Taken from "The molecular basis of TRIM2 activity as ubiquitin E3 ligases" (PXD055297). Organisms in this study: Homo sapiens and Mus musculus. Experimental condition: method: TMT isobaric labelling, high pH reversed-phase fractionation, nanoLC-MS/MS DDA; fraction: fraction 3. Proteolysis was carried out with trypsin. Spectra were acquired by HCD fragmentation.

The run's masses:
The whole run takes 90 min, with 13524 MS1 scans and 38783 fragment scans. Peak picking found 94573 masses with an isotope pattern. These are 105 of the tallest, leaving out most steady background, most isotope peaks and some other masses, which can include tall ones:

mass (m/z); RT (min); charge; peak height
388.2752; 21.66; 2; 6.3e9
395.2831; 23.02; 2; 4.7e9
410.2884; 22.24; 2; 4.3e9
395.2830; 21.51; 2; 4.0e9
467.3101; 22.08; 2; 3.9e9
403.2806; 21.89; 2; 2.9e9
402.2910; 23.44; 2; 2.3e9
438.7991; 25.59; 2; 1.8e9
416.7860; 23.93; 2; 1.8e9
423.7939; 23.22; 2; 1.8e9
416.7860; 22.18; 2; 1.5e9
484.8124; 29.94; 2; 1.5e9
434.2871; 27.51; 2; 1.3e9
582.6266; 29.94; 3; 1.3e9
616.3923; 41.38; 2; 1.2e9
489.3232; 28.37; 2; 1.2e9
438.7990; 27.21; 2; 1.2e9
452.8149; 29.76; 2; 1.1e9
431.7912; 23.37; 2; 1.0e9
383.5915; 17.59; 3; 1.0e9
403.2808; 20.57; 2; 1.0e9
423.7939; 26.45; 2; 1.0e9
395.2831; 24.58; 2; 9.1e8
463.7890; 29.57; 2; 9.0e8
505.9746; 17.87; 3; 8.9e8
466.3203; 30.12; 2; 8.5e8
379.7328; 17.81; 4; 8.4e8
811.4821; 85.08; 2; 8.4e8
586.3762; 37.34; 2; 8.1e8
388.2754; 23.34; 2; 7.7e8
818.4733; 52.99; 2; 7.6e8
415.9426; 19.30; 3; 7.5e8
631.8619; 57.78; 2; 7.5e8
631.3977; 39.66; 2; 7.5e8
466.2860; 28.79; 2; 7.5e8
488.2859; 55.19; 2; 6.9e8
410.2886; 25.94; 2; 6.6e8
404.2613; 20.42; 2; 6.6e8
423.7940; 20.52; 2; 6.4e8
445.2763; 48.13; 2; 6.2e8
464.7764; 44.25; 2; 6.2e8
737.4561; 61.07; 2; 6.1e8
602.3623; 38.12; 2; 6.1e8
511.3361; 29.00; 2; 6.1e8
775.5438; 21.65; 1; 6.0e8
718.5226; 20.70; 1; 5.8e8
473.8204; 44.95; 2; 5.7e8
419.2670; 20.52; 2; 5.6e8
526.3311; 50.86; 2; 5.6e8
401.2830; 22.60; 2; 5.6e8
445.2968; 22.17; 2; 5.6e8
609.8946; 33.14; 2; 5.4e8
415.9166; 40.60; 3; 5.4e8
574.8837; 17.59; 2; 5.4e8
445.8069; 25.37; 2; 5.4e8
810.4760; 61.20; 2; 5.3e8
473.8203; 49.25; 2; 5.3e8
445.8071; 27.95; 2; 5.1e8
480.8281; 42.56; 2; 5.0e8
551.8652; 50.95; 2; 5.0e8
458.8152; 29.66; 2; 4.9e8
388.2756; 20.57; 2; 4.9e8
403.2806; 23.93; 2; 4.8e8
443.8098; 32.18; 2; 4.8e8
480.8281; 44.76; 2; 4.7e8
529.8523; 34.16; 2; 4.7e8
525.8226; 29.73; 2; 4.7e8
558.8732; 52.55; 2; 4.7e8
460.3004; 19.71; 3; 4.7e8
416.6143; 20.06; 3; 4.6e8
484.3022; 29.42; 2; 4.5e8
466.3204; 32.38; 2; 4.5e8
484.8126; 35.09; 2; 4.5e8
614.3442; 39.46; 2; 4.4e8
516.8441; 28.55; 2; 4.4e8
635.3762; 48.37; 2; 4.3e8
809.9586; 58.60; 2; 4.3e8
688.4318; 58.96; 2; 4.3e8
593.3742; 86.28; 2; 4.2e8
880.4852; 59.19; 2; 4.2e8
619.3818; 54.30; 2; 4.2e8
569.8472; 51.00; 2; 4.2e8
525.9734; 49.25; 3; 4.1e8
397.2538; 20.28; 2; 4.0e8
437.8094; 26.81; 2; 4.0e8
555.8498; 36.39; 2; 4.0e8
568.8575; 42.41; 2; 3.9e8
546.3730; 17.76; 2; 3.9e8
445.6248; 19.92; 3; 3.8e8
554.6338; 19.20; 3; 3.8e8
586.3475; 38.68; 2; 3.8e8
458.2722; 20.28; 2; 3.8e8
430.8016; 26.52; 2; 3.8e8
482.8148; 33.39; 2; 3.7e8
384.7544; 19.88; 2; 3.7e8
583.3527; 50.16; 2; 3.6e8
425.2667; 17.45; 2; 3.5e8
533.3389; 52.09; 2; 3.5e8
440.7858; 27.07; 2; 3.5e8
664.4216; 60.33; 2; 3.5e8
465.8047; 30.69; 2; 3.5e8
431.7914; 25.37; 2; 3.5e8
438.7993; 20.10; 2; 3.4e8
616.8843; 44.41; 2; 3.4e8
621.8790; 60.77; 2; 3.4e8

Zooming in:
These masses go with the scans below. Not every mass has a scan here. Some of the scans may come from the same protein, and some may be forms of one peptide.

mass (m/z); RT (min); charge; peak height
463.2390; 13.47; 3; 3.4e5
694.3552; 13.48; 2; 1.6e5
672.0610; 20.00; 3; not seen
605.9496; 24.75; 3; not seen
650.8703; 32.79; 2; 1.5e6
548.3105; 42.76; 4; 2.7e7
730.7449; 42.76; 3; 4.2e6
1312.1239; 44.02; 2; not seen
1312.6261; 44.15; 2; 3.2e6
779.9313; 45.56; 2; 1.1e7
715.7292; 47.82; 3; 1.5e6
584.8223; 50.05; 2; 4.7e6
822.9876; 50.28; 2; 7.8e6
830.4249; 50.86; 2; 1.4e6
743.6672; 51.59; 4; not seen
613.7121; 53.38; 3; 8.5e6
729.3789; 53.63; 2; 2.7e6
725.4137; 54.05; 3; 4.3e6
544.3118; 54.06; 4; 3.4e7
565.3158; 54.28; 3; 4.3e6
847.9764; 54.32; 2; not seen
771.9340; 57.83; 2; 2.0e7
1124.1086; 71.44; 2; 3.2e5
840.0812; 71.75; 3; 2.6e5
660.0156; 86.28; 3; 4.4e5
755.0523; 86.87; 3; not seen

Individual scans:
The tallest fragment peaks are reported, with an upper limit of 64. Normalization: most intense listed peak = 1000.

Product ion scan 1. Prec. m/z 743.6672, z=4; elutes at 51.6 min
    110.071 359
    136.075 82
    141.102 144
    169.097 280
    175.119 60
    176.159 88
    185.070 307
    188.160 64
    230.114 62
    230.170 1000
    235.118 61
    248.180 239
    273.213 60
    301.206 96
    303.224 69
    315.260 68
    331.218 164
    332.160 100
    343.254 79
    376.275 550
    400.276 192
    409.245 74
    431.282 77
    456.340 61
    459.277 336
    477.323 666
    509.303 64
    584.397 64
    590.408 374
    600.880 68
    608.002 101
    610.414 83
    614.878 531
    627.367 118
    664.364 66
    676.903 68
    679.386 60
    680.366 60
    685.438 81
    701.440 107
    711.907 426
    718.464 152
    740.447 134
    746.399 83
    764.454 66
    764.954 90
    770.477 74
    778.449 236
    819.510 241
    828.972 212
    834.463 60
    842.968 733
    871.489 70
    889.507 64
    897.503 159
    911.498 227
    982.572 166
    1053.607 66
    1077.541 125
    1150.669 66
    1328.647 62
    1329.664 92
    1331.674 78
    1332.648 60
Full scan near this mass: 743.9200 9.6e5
ID: (+229.16)-TQPAIMK(+229.16)PTEEHPAYTQITK(+229.16) [99%]
What each peak is: 110.071 -> imm(H), 136.075 -> imm(Y), 141.102 -> internal PA-28, 169.097 -> internal PA, 230.114 -> internal TQ, 230.170 -> whole tag, 235.118 -> internal HP, 303.224 -> a1, 331.218 -> b1, 332.160 -> internal PAY, 376.275 -> y1, 431.282 -> a2, 459.277 -> b2, 477.323 -> y2, 590.408 -> y3, 608.002 -> b12^3, 614.878 -> b7^2, 627.367 -> b4, 701.440 -> y4-17, 718.464 -> y4, 740.447 -> b5, 770.477 -> internal PAIMK(+229.16), 778.449 -> b10^2, 819.510 -> y5, 834.463 -> b11-17^2, 842.968 -> b11^2, 871.489 -> b6, 911.498 -> b12^2, 982.572 -> y6, 1053.607 -> y7, 1150.669 -> y8

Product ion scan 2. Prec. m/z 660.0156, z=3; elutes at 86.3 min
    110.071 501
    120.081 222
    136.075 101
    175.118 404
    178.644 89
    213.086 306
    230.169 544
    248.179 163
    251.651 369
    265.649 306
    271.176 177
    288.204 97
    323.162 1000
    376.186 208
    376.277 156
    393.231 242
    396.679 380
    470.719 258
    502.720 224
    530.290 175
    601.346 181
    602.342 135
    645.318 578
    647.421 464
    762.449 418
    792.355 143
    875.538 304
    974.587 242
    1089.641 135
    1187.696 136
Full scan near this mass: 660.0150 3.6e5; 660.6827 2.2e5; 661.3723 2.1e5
ID: (+229.16)-YHDM(+15.99)PDVIDFLVLR [99%]
What each peak is: 110.071 -> imm(H), 120.081 -> imm(F), 136.075 -> imm(Y), 175.118 -> y1, 213.086 -> internal PD, 230.169 -> whole tag, 265.649 -> b2^2, 271.176 -> y2-17, 288.204 -> y2, 323.162 -> b3^2, 376.186 -> internal IDF, 393.231 -> b1, 396.679 -> b4^2, 502.720 -> b6^2, 530.290 -> b2, 645.318 -> b3, 647.421 -> y5, 762.449 -> y6, 792.355 -> b4, 875.538 -> y7, 974.587 -> y8, 1089.641 -> y9

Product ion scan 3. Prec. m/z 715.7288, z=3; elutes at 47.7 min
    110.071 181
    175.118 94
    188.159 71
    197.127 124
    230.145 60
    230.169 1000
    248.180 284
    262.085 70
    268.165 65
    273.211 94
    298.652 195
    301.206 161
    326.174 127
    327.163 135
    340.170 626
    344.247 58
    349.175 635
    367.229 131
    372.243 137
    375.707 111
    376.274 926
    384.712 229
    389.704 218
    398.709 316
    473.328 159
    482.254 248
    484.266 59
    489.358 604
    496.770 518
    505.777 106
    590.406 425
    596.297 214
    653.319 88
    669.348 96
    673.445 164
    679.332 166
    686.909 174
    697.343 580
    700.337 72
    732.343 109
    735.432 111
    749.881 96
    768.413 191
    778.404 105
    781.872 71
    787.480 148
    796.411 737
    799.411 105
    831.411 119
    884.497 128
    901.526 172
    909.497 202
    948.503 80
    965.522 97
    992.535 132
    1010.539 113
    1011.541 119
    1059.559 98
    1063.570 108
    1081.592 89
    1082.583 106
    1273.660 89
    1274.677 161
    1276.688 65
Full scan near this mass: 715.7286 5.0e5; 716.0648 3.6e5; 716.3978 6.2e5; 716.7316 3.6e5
ID: (+229.16)-HDNTVITAVNNM(+15.99)TLK(+229.16) [99%]
What each peak is: 110.071 -> imm(H), 230.169 -> whole tag, 262.085 -> internal NM(+15.99), 298.652 -> b3^2, 340.170 -> b4-18^2, 349.175 -> b4^2, 367.229 -> b1, 376.274 -> y1, 389.704 -> b5-18^2, 398.709 -> b5^2, 482.254 -> b2, 489.358 -> y2, 496.770 -> b7-18^2, 505.777 -> b7^2, 590.406 -> y3, 596.297 -> b3, 669.348 -> a4, 673.445 -> y4-64, 679.332 -> b4-18, 697.343 -> b4, 768.413 -> a5, 787.480 -> y5-64, 796.411 -> b5, 901.526 -> y6-64, 909.497 -> b6, 948.503 -> y6-17, 965.522 -> y6, 992.535 -> b7-18, 1010.539 -> b7, 1011.541 -> b7 isotope, 1063.570 -> b8-18, 1276.688 -> b10-18

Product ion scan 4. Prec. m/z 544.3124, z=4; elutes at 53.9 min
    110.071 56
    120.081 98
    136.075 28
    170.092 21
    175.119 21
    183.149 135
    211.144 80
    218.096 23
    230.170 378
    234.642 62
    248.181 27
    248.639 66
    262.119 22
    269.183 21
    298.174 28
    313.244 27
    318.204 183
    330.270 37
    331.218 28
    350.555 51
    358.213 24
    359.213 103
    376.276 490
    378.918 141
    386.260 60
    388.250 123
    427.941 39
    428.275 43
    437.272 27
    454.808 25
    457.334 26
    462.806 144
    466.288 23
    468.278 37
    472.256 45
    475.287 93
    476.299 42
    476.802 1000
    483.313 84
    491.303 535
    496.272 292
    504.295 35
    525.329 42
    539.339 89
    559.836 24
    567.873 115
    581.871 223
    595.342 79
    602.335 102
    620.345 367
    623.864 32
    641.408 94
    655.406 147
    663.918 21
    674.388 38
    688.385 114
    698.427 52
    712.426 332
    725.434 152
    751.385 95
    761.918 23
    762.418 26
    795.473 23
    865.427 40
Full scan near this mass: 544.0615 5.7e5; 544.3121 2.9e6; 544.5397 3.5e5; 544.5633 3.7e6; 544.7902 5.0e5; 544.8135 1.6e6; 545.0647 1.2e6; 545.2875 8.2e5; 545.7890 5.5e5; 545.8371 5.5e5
ID: (+229.16)-EHVK(+229.16)PLFNMEDK(+229.16) [99%]
What each peak is: 110.071 -> imm(H), 120.081 -> imm(F), 183.149 -> internal PL-28, 211.144 -> internal PL, 230.170 -> whole tag, 248.639 -> b2^2, 262.119 -> internal FN, 298.174 -> b3^2, 318.204 -> b4^3, 331.218 -> a1, 350.555 -> b5^3, 358.213 -> internal PLF, 359.213 -> b1, 376.276 -> y1, 388.250 -> b6^3, 437.272 -> b7^3, 457.334 -> internal VK(+229.16), 468.278 -> a2, 472.256 -> internal PLFN, 475.287 -> b8^3, 476.802 -> b4^2, 491.303 -> y2, 496.272 -> b2, 525.329 -> b5^2, 581.871 -> b6^2, 595.342 -> b3, 602.335 -> y3-18, 620.345 -> y3, 655.406 -> b7^2, 712.426 -> b8^2, 751.385 -> y4, 865.427 -> y5

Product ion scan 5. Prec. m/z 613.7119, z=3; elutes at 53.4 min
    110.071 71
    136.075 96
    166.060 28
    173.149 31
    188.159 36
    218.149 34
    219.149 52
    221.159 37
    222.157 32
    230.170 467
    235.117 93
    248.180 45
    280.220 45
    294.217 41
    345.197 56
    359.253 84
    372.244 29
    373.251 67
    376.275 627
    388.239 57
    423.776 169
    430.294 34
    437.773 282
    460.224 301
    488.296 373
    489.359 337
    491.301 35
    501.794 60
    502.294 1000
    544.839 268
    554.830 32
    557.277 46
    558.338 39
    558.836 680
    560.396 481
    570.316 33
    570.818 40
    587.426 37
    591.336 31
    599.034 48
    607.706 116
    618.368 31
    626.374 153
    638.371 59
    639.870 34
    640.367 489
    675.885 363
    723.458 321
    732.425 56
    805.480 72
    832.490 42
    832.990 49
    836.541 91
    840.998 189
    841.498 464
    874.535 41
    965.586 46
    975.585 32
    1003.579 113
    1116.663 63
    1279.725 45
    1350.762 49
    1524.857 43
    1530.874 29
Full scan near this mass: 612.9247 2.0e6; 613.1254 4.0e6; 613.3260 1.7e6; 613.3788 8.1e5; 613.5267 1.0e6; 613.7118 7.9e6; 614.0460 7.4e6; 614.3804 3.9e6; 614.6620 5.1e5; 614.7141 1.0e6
ID: (+229.16)-K(+229.16)GTEELYAIK(+229.16) [99%]
What each peak is: 136.075 -> imm(Y), 230.170 -> whole tag, 294.217 -> b1^2, 373.251 -> b3^2, 376.275 -> y1, 437.773 -> b4^2, 489.359 -> y2, 502.294 -> b5^2, 558.836 -> b6^2, 560.396 -> y3, 587.426 -> b1, 607.706 -> p-18^3, 640.367 -> b7^2, 675.885 -> b8^2, 723.458 -> y4, 732.425 -> b9^2, 836.541 -> y5, 874.535 -> b4, 965.586 -> y6, 975.585 -> a5, 1003.579 -> b5, 1116.663 -> b6, 1279.725 -> b7, 1350.762 -> b8

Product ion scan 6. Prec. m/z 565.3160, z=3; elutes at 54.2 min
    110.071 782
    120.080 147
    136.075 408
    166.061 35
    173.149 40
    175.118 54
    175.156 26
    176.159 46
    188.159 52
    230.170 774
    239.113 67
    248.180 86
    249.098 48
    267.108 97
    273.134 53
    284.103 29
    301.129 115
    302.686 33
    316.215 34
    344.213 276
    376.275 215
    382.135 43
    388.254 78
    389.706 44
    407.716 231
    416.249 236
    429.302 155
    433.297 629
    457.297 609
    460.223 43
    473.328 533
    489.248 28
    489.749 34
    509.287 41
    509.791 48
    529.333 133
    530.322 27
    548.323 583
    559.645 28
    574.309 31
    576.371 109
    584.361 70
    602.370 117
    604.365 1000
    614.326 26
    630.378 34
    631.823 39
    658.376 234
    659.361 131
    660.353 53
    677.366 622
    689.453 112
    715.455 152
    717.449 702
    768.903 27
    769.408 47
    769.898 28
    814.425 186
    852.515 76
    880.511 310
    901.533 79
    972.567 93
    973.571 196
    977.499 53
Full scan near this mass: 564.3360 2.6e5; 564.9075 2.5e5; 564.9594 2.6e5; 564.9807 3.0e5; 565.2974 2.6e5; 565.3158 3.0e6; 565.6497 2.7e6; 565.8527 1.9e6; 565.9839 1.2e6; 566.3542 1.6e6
ID: (+229.16)-NIFIYHEDGK(+229.16) [99%]
What each peak is: 110.071 -> imm(H), 120.080 -> imm(F), 136.075 -> imm(Y), 230.170 -> whole tag, 239.113 -> internal HE-28, 249.098 -> internal HE-18, 267.108 -> internal HE, 273.134 -> internal YH-28, 301.129 -> internal YH, 316.215 -> a1, 344.213 -> b1, 376.275 -> y1, 382.135 -> internal HED, 407.716 -> y5^2, 429.302 -> a2, 433.297 -> y2, 457.297 -> b2, 489.248 -> y6^2, 489.749 -> y6^2 isotope, 509.287 -> b6^2, 509.791 -> b6^2 isotope, 548.323 -> y3, 559.645 -> p-17^3, 576.371 -> a3, 604.365 -> b3, 659.361 -> y4-18, 677.366 -> y4, 689.453 -> a4, 717.449 -> b4, 814.425 -> y5, 852.515 -> a5, 880.511 -> b5

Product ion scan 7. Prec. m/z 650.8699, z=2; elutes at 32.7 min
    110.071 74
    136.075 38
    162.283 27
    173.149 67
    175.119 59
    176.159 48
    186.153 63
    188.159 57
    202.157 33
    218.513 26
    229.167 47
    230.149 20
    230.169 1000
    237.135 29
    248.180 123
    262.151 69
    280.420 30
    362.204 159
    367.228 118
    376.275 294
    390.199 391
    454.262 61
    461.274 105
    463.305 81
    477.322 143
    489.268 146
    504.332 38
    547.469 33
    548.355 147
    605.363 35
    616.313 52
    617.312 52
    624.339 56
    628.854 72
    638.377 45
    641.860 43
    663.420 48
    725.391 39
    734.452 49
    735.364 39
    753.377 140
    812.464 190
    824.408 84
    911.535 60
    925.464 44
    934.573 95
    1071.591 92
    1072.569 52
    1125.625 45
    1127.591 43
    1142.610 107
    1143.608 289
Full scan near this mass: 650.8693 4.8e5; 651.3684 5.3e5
ID: (+229.16)-C(+57.02)VYTATK(+229.16) [98%]
What each peak is: 136.075 -> imm(Y), 230.169 -> whole tag, 362.204 -> a1, 376.275 -> y1, 390.199 -> b1, 461.274 -> a2, 477.322 -> y2, 489.268 -> b2, 548.355 -> y3, 624.339 -> a3, 641.860 -> p-18^2, 735.364 -> b4-18, 753.377 -> b4, 812.464 -> y5, 824.408 -> b5, 911.535 -> y6, 925.464 -> b6

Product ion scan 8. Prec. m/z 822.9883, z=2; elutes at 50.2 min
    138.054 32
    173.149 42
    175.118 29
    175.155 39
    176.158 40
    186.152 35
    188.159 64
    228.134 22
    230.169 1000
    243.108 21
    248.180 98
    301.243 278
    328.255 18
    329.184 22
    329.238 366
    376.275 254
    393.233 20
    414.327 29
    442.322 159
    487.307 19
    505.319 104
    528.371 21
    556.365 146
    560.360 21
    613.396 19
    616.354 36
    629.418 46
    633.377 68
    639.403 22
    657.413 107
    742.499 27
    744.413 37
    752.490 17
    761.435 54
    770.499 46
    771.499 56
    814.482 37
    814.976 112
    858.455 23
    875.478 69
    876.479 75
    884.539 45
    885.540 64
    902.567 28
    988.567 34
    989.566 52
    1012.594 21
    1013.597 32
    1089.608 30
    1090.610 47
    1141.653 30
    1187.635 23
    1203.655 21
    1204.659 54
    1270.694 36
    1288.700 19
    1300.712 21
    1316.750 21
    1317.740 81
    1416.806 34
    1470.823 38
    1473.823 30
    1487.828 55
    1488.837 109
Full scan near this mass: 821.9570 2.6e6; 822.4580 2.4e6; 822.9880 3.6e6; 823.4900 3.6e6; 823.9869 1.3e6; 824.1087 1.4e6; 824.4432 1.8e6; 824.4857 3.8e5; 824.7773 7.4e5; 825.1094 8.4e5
ID: (+229.16)-VLNTLNQQEK(+229.16) [99%]
What each peak is: 228.134 -> internal LN, 230.169 -> whole tag, 243.108 -> internal NQ, 301.243 -> a1, 329.184 -> internal LNT, 329.238 -> b1, 376.275 -> y1, 414.327 -> a2, 442.322 -> b2, 487.307 -> y2-18, 505.319 -> y2, 528.371 -> a3, 556.365 -> b3, 616.354 -> y3-17, 629.418 -> a4, 633.377 -> y3, 639.403 -> b4-18, 657.413 -> b4, 742.499 -> a5, 744.413 -> y4-17, 752.490 -> b5-18, 761.435 -> y4, 770.499 -> b5, 814.482 -> p-17^2, 858.455 -> y5-17, 875.478 -> y5, 876.479 -> y5 isotope, 884.539 -> b6, 988.567 -> y6, 1012.594 -> b7, 1089.608 -> y7, 1203.655 -> y8

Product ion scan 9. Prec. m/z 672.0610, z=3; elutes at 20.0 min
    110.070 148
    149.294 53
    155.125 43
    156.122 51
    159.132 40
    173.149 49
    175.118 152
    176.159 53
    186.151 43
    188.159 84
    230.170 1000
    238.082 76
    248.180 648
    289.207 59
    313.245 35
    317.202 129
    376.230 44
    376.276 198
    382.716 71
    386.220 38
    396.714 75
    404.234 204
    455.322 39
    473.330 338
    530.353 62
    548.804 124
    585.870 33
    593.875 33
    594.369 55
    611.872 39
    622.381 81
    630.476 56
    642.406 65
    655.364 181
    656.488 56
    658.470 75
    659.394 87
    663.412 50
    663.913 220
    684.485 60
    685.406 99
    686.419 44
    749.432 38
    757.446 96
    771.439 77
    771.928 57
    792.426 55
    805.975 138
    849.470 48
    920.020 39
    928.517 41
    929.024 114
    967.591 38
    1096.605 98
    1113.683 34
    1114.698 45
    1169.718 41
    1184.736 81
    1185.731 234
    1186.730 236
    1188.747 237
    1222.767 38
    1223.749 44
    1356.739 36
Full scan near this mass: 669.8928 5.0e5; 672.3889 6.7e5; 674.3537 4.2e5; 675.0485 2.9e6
ID: (+229.16)-SSPPGHYTQK(+229.16)PK(+229.16) [99%]
What each peak is: 110.070 -> imm(H), 230.170 -> whole tag, 289.207 -> a1, 317.202 -> b1, 376.276 -> y1, 386.220 -> b2-18, 396.714 -> b6^2, 404.234 -> b2, 455.322 -> y2-18, 473.330 -> y2, 530.353 -> y5^2, 611.872 -> y6^2, 655.364 -> b5, 757.446 -> y9^2, 771.439 -> b10^2, 792.426 -> b6, 805.975 -> y10^2, 1222.767 -> y6

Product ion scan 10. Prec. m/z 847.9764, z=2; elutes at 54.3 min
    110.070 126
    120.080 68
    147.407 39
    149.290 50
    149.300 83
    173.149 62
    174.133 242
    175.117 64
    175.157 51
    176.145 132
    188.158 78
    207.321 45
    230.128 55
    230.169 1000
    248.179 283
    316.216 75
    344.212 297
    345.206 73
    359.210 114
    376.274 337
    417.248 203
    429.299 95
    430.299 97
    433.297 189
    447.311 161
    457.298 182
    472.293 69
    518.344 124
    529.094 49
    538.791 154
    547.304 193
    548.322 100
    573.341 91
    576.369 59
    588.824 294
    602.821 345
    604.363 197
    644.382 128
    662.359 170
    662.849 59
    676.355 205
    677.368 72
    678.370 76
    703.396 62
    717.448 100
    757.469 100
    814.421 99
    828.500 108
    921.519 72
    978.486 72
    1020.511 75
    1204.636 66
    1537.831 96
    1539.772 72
ID: (+229.16)-NIFIYHEDGK(+229.16) at M+1 [90%]
What each peak is: 110.070 -> imm(H), 120.080 -> imm(F), 230.169 -> whole tag, 316.216 -> a1, 344.212 -> b1, 376.274 -> y1, 429.299 -> a2, 433.297 -> y2, 457.298 -> b2, 548.322 -> y3, 576.369 -> a3, 604.363 -> b3, 677.368 -> y4, 678.370 -> y4 isotope, 717.448 -> b4, 814.421 -> y5

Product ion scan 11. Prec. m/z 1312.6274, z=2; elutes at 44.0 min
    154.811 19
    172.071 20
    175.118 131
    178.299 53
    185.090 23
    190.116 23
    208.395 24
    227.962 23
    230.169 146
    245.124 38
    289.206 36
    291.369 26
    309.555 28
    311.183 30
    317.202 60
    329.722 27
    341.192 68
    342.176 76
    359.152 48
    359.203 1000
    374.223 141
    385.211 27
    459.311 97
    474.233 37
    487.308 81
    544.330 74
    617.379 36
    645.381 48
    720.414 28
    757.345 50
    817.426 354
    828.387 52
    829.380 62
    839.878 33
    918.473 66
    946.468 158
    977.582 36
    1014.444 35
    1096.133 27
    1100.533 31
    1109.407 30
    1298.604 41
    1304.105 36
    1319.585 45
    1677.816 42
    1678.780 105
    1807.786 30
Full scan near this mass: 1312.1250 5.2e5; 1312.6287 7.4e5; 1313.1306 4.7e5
ID: (+229.16)-SGIGTGDEPGPQGLNGEAGPEDPSR at M+1 [80%]; alternatively (+229.16)-SGIGTGDEPGPQGLN(+0.98)GEAGPEDPSR [10%]; alternatively (+229.16)-SGIGTGDEPGPQ(+0.98)GLNGEAGPEDPSR [10%]
Either deamidation, or the instrument picked a heavier isotope.
What each peak is, taking the likeliest candidate: 172.071 -> internal NG, 175.118 -> y1, 185.090 -> internal PS, 230.169 -> whole tag, 245.124 -> y2-17, 289.206 -> a1, 317.202 -> b1, 341.192 -> y3-18, 342.176 -> y3-17, 359.203 -> y3, 374.223 -> b2, 459.311 -> a3, 474.233 -> y4, 487.308 -> b3, 544.330 -> b4, 617.379 -> a5, 645.381 -> b5, 757.345 -> y7, 817.426 -> b7, 828.387 -> y8, 918.473 -> a8, 946.468 -> b8, 1014.444 -> y10, 1100.533 -> b10, 1298.604 -> y13

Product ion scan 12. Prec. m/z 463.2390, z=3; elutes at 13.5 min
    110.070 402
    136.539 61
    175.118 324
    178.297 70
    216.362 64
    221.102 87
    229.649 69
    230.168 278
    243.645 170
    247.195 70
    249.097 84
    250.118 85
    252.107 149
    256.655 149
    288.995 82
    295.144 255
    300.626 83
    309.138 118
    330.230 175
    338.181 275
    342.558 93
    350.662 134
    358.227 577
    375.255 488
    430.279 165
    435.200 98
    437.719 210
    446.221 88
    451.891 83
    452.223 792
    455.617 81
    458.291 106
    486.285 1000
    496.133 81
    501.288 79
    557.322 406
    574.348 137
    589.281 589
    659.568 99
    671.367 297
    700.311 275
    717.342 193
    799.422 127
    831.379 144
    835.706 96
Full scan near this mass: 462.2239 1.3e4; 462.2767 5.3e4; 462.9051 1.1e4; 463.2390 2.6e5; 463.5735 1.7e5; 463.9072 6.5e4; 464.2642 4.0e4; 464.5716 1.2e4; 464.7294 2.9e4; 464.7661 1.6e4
ID: (+229.16)-QQANQHNYR [99%]
What each peak is: 110.070 -> imm(H), 175.118 -> y1, 230.168 -> whole tag, 252.107 -> internal HN, 295.144 -> y4^2, 330.230 -> a1, 338.181 -> y2, 350.662 -> y5-17^2, 358.227 -> b1, 435.200 -> y3-17, 452.223 -> y3, 458.291 -> a2, 486.285 -> b2, 557.322 -> b3, 589.281 -> y4, 671.367 -> b4, 700.311 -> y5-17, 717.342 -> y5, 799.422 -> b5, 831.379 -> y6

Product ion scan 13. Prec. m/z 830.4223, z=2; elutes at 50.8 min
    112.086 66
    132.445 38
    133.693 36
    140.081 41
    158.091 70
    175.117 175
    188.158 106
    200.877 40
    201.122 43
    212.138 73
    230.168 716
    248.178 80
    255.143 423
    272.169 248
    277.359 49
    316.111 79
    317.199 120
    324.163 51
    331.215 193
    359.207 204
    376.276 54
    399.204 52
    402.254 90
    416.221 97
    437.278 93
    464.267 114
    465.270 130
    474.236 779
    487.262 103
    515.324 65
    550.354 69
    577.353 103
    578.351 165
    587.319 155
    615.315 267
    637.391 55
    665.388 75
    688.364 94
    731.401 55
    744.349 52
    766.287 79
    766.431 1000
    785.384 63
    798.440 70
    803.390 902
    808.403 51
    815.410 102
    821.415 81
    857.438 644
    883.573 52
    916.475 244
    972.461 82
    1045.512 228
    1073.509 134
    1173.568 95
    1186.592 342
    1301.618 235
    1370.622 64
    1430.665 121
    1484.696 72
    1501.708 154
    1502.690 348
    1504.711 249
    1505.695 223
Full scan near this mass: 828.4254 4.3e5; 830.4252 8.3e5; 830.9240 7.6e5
ID: (+229.16)-EDLTDLEQAGSPR [99%]
What each peak is: 112.086 -> imm(R-17), 158.091 -> y1-17, 175.117 -> y1, 230.168 -> whole tag, 255.143 -> y2-17, 272.169 -> y2, 331.215 -> a1, 359.207 -> b1, 416.221 -> y4, 474.236 -> b2, 487.262 -> y5, 587.319 -> b3, 615.315 -> y6, 688.364 -> b4, 744.349 -> y7, 785.384 -> b5-18, 803.390 -> b5, 821.415 -> p-18^2, 857.438 -> y8, 916.475 -> b6, 972.461 -> y9, 1045.512 -> b7, 1073.509 -> y10, 1173.568 -> b8, 1186.592 -> y11, 1301.618 -> b10

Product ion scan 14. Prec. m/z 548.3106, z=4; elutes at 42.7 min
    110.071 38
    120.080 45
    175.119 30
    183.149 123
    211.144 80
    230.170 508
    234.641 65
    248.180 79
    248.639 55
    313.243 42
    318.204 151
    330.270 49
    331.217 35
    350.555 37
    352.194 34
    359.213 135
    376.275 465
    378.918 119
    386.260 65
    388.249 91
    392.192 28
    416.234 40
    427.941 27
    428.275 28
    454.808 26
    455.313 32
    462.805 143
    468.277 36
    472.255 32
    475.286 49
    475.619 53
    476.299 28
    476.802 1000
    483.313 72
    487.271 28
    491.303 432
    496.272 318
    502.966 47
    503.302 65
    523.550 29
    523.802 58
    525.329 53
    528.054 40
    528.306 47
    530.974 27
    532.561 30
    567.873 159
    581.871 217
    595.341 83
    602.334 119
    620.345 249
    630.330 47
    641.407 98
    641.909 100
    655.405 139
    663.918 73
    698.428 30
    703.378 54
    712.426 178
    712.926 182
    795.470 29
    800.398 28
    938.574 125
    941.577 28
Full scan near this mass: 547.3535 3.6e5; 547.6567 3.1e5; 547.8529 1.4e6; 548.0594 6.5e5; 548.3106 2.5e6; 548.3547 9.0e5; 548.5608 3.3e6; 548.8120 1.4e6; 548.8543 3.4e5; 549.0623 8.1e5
Against scan 4, this peptide measures about 15.99 Da heavier. Recurring here: scan 4's b6^2, b6^3, b7^2, b8^2, b8^3, y1, y2 and y3.
ID: (+229.16)-EHVK(+229.16)PLFNM(+15.99)EDK(+229.16) [99%]
What each peak is: 110.071 -> imm(H), 120.080 -> imm(F), 183.149 -> internal PL-28, 211.144 -> internal PL, 230.170 -> whole tag, 248.639 -> b2^2, 318.204 -> b4^3, 331.217 -> a1, 350.555 -> b5^3, 359.213 -> b1, 376.275 -> y1, 388.249 -> b6^3, 468.277 -> a2, 472.255 -> internal PLFN, 475.286 -> b8^3, 475.619 -> b8^3 isotope, 476.802 -> b4^2, 491.303 -> y2, 496.272 -> b2, 525.329 -> b5^2, 581.871 -> b6^2, 595.341 -> b3, 602.334 -> y3-18, 620.345 -> y3, 655.405 -> b7^2, 703.378 -> y4-64, 712.426 -> b8^2, 712.926 -> b8^2 isotope

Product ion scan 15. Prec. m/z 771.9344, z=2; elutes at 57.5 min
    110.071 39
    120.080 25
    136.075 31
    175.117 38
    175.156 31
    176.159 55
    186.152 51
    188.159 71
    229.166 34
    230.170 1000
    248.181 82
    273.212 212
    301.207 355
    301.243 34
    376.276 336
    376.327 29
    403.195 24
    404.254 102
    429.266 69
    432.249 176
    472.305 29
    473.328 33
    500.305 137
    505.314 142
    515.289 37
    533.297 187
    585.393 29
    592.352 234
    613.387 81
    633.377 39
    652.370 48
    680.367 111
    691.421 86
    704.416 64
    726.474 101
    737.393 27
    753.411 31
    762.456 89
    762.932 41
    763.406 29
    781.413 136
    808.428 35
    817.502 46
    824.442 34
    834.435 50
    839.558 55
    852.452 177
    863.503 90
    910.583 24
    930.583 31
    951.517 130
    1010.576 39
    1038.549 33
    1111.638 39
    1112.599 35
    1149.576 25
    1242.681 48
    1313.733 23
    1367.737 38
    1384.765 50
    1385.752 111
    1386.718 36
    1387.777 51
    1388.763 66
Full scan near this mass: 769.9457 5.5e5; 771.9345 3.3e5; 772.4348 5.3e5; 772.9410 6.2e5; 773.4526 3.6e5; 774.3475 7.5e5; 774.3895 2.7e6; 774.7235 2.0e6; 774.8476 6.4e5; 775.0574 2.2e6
ID: (+229.16)-AMTFTAVSEK(+229.16) [99%]
What each peak is: 120.080 -> imm(F), 230.170 -> whole tag, 273.212 -> a1, 301.207 -> b1, 376.276 -> y1, 404.254 -> a2, 432.249 -> b2, 505.314 -> y2, 515.289 -> b3-18, 533.297 -> b3, 592.352 -> y3, 652.370 -> a4, 680.367 -> b4, 691.421 -> y4, 762.456 -> y5, 762.932 -> p-18^2, 781.413 -> b5, 834.435 -> b6-18, 852.452 -> b6, 863.503 -> y6, 951.517 -> b7, 1010.576 -> y7, 1038.549 -> b8, 1149.576 -> b9-18

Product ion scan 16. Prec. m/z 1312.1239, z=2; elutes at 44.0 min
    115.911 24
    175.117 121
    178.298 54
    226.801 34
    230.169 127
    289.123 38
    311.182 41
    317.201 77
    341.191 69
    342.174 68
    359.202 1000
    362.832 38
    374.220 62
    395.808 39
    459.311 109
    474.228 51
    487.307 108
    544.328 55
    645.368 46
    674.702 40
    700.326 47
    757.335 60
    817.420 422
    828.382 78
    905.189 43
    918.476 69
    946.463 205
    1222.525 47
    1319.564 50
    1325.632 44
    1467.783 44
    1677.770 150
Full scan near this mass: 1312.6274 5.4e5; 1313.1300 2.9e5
ID: (+229.16)-SGIGTGDEPGPQGLNGEAGPEDPSR [99%]
What each peak is: 175.117 -> y1, 230.169 -> whole tag, 317.201 -> b1, 341.191 -> y3-18, 342.174 -> y3-17, 359.202 -> y3, 374.220 -> b2, 459.311 -> a3, 474.228 -> y4, 487.307 -> b3, 544.328 -> b4, 645.368 -> b5, 700.326 -> y6, 757.335 -> y7, 817.420 -> b7, 828.382 -> y8, 946.463 -> b8, 1325.632 -> b12, 1677.770 -> y17

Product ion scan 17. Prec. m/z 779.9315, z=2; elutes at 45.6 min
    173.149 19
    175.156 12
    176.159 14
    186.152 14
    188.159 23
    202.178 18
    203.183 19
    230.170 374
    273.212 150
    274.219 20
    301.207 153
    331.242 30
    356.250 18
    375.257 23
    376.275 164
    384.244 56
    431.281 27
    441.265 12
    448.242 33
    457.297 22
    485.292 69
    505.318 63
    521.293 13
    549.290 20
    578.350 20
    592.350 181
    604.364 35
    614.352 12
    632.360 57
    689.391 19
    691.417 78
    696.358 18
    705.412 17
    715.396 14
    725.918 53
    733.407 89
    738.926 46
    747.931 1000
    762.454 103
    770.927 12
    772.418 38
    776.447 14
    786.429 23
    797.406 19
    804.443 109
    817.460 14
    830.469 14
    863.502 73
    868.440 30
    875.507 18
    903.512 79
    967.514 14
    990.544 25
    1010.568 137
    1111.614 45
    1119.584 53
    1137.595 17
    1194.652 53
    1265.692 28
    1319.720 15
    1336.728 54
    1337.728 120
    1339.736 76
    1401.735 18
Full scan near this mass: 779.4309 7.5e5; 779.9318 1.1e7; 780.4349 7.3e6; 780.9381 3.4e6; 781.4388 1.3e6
Compared with scan 15, this peptide measures about 15.99 Da heavier. Shared peaks include scan 15's b1, y1, y2, y3, y4, y5, y6 and y7. Shifted by that mass: that scan's b2 to 448.242, b3 to 549.290, b4 to 696.358, b5 to 797.406, b6 to 868.440.
ID: (+229.16)-AM(+15.99)TFTAVSEK(+229.16) [99%]
What each peak is: 230.170 -> whole tag, 273.212 -> a1, 301.207 -> b1, 376.275 -> y1, 384.244 -> b2-64, 448.242 -> b2, 485.292 -> b3-64, 505.318 -> y2, 521.293 -> a3, 549.290 -> b3, 592.350 -> y3, 632.360 -> b4-64, 691.417 -> y4, 696.358 -> b4, 733.407 -> b5-64, 747.931 -> p-64^2, 762.454 -> y5, 770.927 -> p-18^2, 797.406 -> b5, 804.443 -> b6-64, 863.502 -> y6, 868.440 -> b6, 903.512 -> b7-64, 967.514 -> b7, 990.544 -> b8-64, 1010.568 -> y7, 1111.614 -> y8, 1119.584 -> b9-64, 1194.652 -> y9-64

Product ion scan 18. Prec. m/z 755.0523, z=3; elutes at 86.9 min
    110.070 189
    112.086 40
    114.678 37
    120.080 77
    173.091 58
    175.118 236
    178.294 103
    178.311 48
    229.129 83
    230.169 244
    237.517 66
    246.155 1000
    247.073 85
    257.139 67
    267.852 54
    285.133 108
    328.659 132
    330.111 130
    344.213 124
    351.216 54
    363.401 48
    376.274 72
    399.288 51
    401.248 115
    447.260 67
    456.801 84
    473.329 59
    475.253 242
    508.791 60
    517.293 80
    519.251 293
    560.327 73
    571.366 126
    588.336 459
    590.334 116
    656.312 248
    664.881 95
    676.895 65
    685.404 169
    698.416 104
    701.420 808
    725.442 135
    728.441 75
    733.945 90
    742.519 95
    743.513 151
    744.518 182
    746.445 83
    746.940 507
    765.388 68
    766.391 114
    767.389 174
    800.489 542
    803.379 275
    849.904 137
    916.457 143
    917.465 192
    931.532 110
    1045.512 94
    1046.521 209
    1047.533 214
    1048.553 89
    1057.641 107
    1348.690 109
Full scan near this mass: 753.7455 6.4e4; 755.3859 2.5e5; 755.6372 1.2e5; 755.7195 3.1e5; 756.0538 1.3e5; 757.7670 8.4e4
ID: (+229.16)-NMLLVMDTAEIFHSADAR [99%]
What each peak is: 110.070 -> imm(H), 112.086 -> imm(R-17), 120.080 -> imm(F), 173.091 -> internal TA, 175.118 -> y1, 229.129 -> y2-17, 230.169 -> whole tag, 246.155 -> y2, 247.073 -> internal MD, 257.139 -> internal FH-28, 285.133 -> internal FH, 328.659 -> y6^2, 344.213 -> b1, 447.260 -> a2, 475.253 -> b2, 519.251 -> y5, 588.336 -> b3, 656.312 -> y6, 701.420 -> b4, 800.489 -> b5, 803.379 -> y7, 916.457 -> y8, 931.532 -> b6, 1045.512 -> y9

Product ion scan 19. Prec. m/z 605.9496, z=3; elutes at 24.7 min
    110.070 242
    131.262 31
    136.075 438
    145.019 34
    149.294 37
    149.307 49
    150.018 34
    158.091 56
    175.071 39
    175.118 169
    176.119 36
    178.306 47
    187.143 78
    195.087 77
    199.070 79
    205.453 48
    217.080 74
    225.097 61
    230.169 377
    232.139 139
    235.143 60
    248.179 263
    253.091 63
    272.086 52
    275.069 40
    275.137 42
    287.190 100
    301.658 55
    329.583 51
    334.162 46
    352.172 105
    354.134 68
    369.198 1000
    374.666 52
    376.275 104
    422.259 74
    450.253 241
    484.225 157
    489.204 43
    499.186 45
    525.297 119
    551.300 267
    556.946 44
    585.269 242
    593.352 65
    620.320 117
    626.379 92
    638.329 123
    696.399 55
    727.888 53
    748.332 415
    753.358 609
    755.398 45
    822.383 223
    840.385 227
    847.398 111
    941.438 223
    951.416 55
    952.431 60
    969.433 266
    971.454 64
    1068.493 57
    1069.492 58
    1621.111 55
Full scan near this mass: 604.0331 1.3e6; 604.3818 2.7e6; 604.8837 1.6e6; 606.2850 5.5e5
ID: (+229.16)-GYTSDSEVYTDHGR [99%]
What each peak is: 110.070 -> imm(H), 136.075 -> imm(Y), 158.091 -> y1-17, 175.118 -> y1, 176.119 -> y1 isotope, 195.087 -> internal HG, 199.070 -> internal SE-18, 217.080 -> internal SE, 225.097 -> internal DH-28, 230.169 -> whole tag, 232.139 -> y2, 253.091 -> internal DH, 287.190 -> b1, 352.172 -> y3-17, 369.198 -> y3, 374.666 -> y6^2, 422.259 -> a2, 450.253 -> b2, 484.225 -> y4, 551.300 -> b3, 585.269 -> y5, 620.320 -> b4-18, 638.329 -> b4, 748.332 -> y6, 753.358 -> b5, 822.383 -> b6-18, 840.385 -> b6, 847.398 -> y7, 941.438 -> a7, 951.416 -> b7-18, 969.433 -> b7, 1068.493 -> b8, 1069.492 -> b8 isotope

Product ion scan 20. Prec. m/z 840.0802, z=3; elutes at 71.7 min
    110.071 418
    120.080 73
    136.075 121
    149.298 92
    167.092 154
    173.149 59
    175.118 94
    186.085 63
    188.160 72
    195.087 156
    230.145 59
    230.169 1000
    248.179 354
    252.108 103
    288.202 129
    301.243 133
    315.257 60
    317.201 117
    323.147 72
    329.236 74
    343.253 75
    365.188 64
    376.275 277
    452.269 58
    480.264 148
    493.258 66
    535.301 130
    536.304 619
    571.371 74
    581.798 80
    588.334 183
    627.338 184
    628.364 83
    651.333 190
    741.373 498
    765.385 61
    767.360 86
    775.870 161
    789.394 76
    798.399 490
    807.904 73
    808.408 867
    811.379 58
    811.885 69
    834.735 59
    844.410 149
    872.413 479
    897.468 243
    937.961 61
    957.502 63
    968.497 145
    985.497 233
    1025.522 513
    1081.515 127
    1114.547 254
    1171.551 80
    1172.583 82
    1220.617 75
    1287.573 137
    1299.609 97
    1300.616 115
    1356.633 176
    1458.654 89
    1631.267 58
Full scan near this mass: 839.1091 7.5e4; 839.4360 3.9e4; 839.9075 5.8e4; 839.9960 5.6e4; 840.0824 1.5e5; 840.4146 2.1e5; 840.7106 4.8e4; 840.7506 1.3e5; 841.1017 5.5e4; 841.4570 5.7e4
ID: (+229.16)-SYFNMIEGQGHGAVFDC(+57.02)K(+229.16) [99%]
What each peak is: 110.071 -> imm(H), 120.080 -> imm(F), 136.075 -> imm(Y), 167.092 -> internal GH-28, 186.085 -> internal GQ, 195.087 -> internal GH, 230.169 -> whole tag, 252.108 -> internal GHG, 317.201 -> b1, 323.147 -> internal QGH, 376.275 -> y1, 452.269 -> a2, 480.264 -> b2, 536.304 -> y2, 581.798 -> y8^2, 627.338 -> b3, 651.333 -> y3, 741.373 -> b4, 767.360 -> y12^2, 775.870 -> b12^2, 798.399 -> y4, 811.379 -> b13^2, 811.885 -> b13^2 isotope, 872.413 -> b5, 897.468 -> y5, 957.502 -> a6, 968.497 -> y6, 985.497 -> b6, 1025.522 -> y7, 1114.547 -> b7, 1171.551 -> b8, 1299.609 -> b9, 1300.616 -> b9 isotope, 1356.633 -> b10

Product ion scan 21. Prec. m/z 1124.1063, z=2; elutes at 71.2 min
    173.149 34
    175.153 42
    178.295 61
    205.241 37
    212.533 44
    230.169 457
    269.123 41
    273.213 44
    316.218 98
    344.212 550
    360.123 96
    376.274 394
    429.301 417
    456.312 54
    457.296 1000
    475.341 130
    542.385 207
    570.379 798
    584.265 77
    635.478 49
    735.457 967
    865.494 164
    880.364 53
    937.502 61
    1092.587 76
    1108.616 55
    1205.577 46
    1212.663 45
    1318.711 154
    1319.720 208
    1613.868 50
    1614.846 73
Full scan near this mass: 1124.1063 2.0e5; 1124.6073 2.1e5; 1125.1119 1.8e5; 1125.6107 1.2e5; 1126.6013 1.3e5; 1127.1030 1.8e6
ID: (+229.16)-NLIPM(+15.99)DPNGLSDPYVK(+229.16) [99%]
What each peak is: 230.169 -> whole tag, 269.123 -> internal PNG, 316.218 -> a1, 344.212 -> b1, 360.123 -> internal PM(+15.99)D, 376.274 -> y1, 429.301 -> a2, 457.296 -> b2, 475.341 -> y2, 542.385 -> a3, 570.379 -> b3, 584.265 -> internal PNGLSD, 735.457 -> y4, 865.494 -> b6-64, 1318.711 -> y10, 1319.720 -> y10 isotope

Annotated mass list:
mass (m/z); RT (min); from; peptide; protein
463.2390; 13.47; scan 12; (+229.16)-QQANQHNYR; Phip
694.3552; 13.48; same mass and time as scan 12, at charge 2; (+229.16)-QQANQHNYR; Phip
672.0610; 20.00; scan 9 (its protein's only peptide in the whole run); (+229.16)-SSPPGHYTQK(+229.16)PK(+229.16); Ociad1 (rests on one peptide)
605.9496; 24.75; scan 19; (+229.16)-GYTSDSEVYTDHGR; Gbf1
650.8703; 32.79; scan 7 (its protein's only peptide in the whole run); (+229.16)-C(+57.02)VYTATK(+229.16); Emb (rests on one peptide)
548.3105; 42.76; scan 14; (+229.16)-EHVK(+229.16)PLFNM(+15.99)EDK(+229.16); Blmh
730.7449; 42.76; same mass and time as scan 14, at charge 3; (+229.16)-EHVK(+229.16)PLFNM(+15.99)EDK(+229.16); Blmh
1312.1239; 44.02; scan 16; (+229.16)-SGIGTGDEPGPQGLNGEAGPEDPSR; Ppm1g
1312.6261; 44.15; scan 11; (+229.16)-SGIGTGDEPGPQGLNGEAGPEDPSR at M+1 (uncertain); Ppm1g
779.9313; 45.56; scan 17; (+229.16)-AM(+15.99)TFTAVSEK(+229.16); Blmh
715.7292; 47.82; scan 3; (+229.16)-HDNTVITAVNNM(+15.99)TLK(+229.16); Phip
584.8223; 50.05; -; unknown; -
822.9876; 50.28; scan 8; (+229.16)-VLNTLNQQEK(+229.16); Gbf1
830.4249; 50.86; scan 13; (+229.16)-EDLTDLEQAGSPR; Gbf1
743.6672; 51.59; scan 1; (+229.16)-TQPAIMK(+229.16)PTEEHPAYTQITK(+229.16); Scamp1
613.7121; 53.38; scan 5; (+229.16)-K(+229.16)GTEELYAIK(+229.16); Prkca
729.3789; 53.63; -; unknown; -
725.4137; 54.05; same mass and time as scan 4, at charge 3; (+229.16)-EHVK(+229.16)PLFNMEDK(+229.16); Blmh
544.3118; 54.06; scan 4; (+229.16)-EHVK(+229.16)PLFNMEDK(+229.16); Blmh
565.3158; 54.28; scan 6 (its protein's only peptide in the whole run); (+229.16)-NIFIYHEDGK(+229.16); ADAP1 (rests on one peptide)
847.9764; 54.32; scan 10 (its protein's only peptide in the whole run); (+229.16)-NIFIYHEDGK(+229.16) at M+1; ADAP1 (rests on one peptide)
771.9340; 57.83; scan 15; (+229.16)-AMTFTAVSEK(+229.16); Blmh
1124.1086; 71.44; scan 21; (+229.16)-NLIPM(+15.99)DPNGLSDPYVK(+229.16); Prkca (or a close relative)
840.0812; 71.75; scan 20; (+229.16)-SYFNMIEGQGHGAVFDC(+57.02)K(+229.16); Phip
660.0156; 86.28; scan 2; (+229.16)-YHDM(+15.99)PDVIDFLVLR; Phip (or a close relative)
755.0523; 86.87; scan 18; (+229.16)-NMLLVMDTAEIFHSADAR; Gbf1

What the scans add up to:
- Scans 2, 3, 12 and 20: 4 peptides of PH-interacting protein (Phip, Q8VDD9). These scans cover residues 435-449, 504-521, 789-797 and 1042-1055 of its 1821 residues. 1 of the peptides could also come from a close relative.
- Scans 4, 14, 15 and 17: 2 peptides of Bleomycin hydrolase (Blmh, Q8R016). These scans cover residues 256-267 and 373-382 of its 455 residues.
- Scans 5 and 21: 2 peptides of Protein kinase C alpha type (Prkca, P20444). These scans cover residues 182-197 and 359-368 of its 672 residues. 1 of the peptides could also come from a close relative.
- Scans 8, 13, 18 and 19: 4 peptides of Golgi-specific brefeldin A-resistance guanine nucleotide exchange factor 1 (Gbf1, Q6DFZ1). These scans cover residues 304-316, 596-605, 1315-1328 and 1675-1692 of its 1861 residues.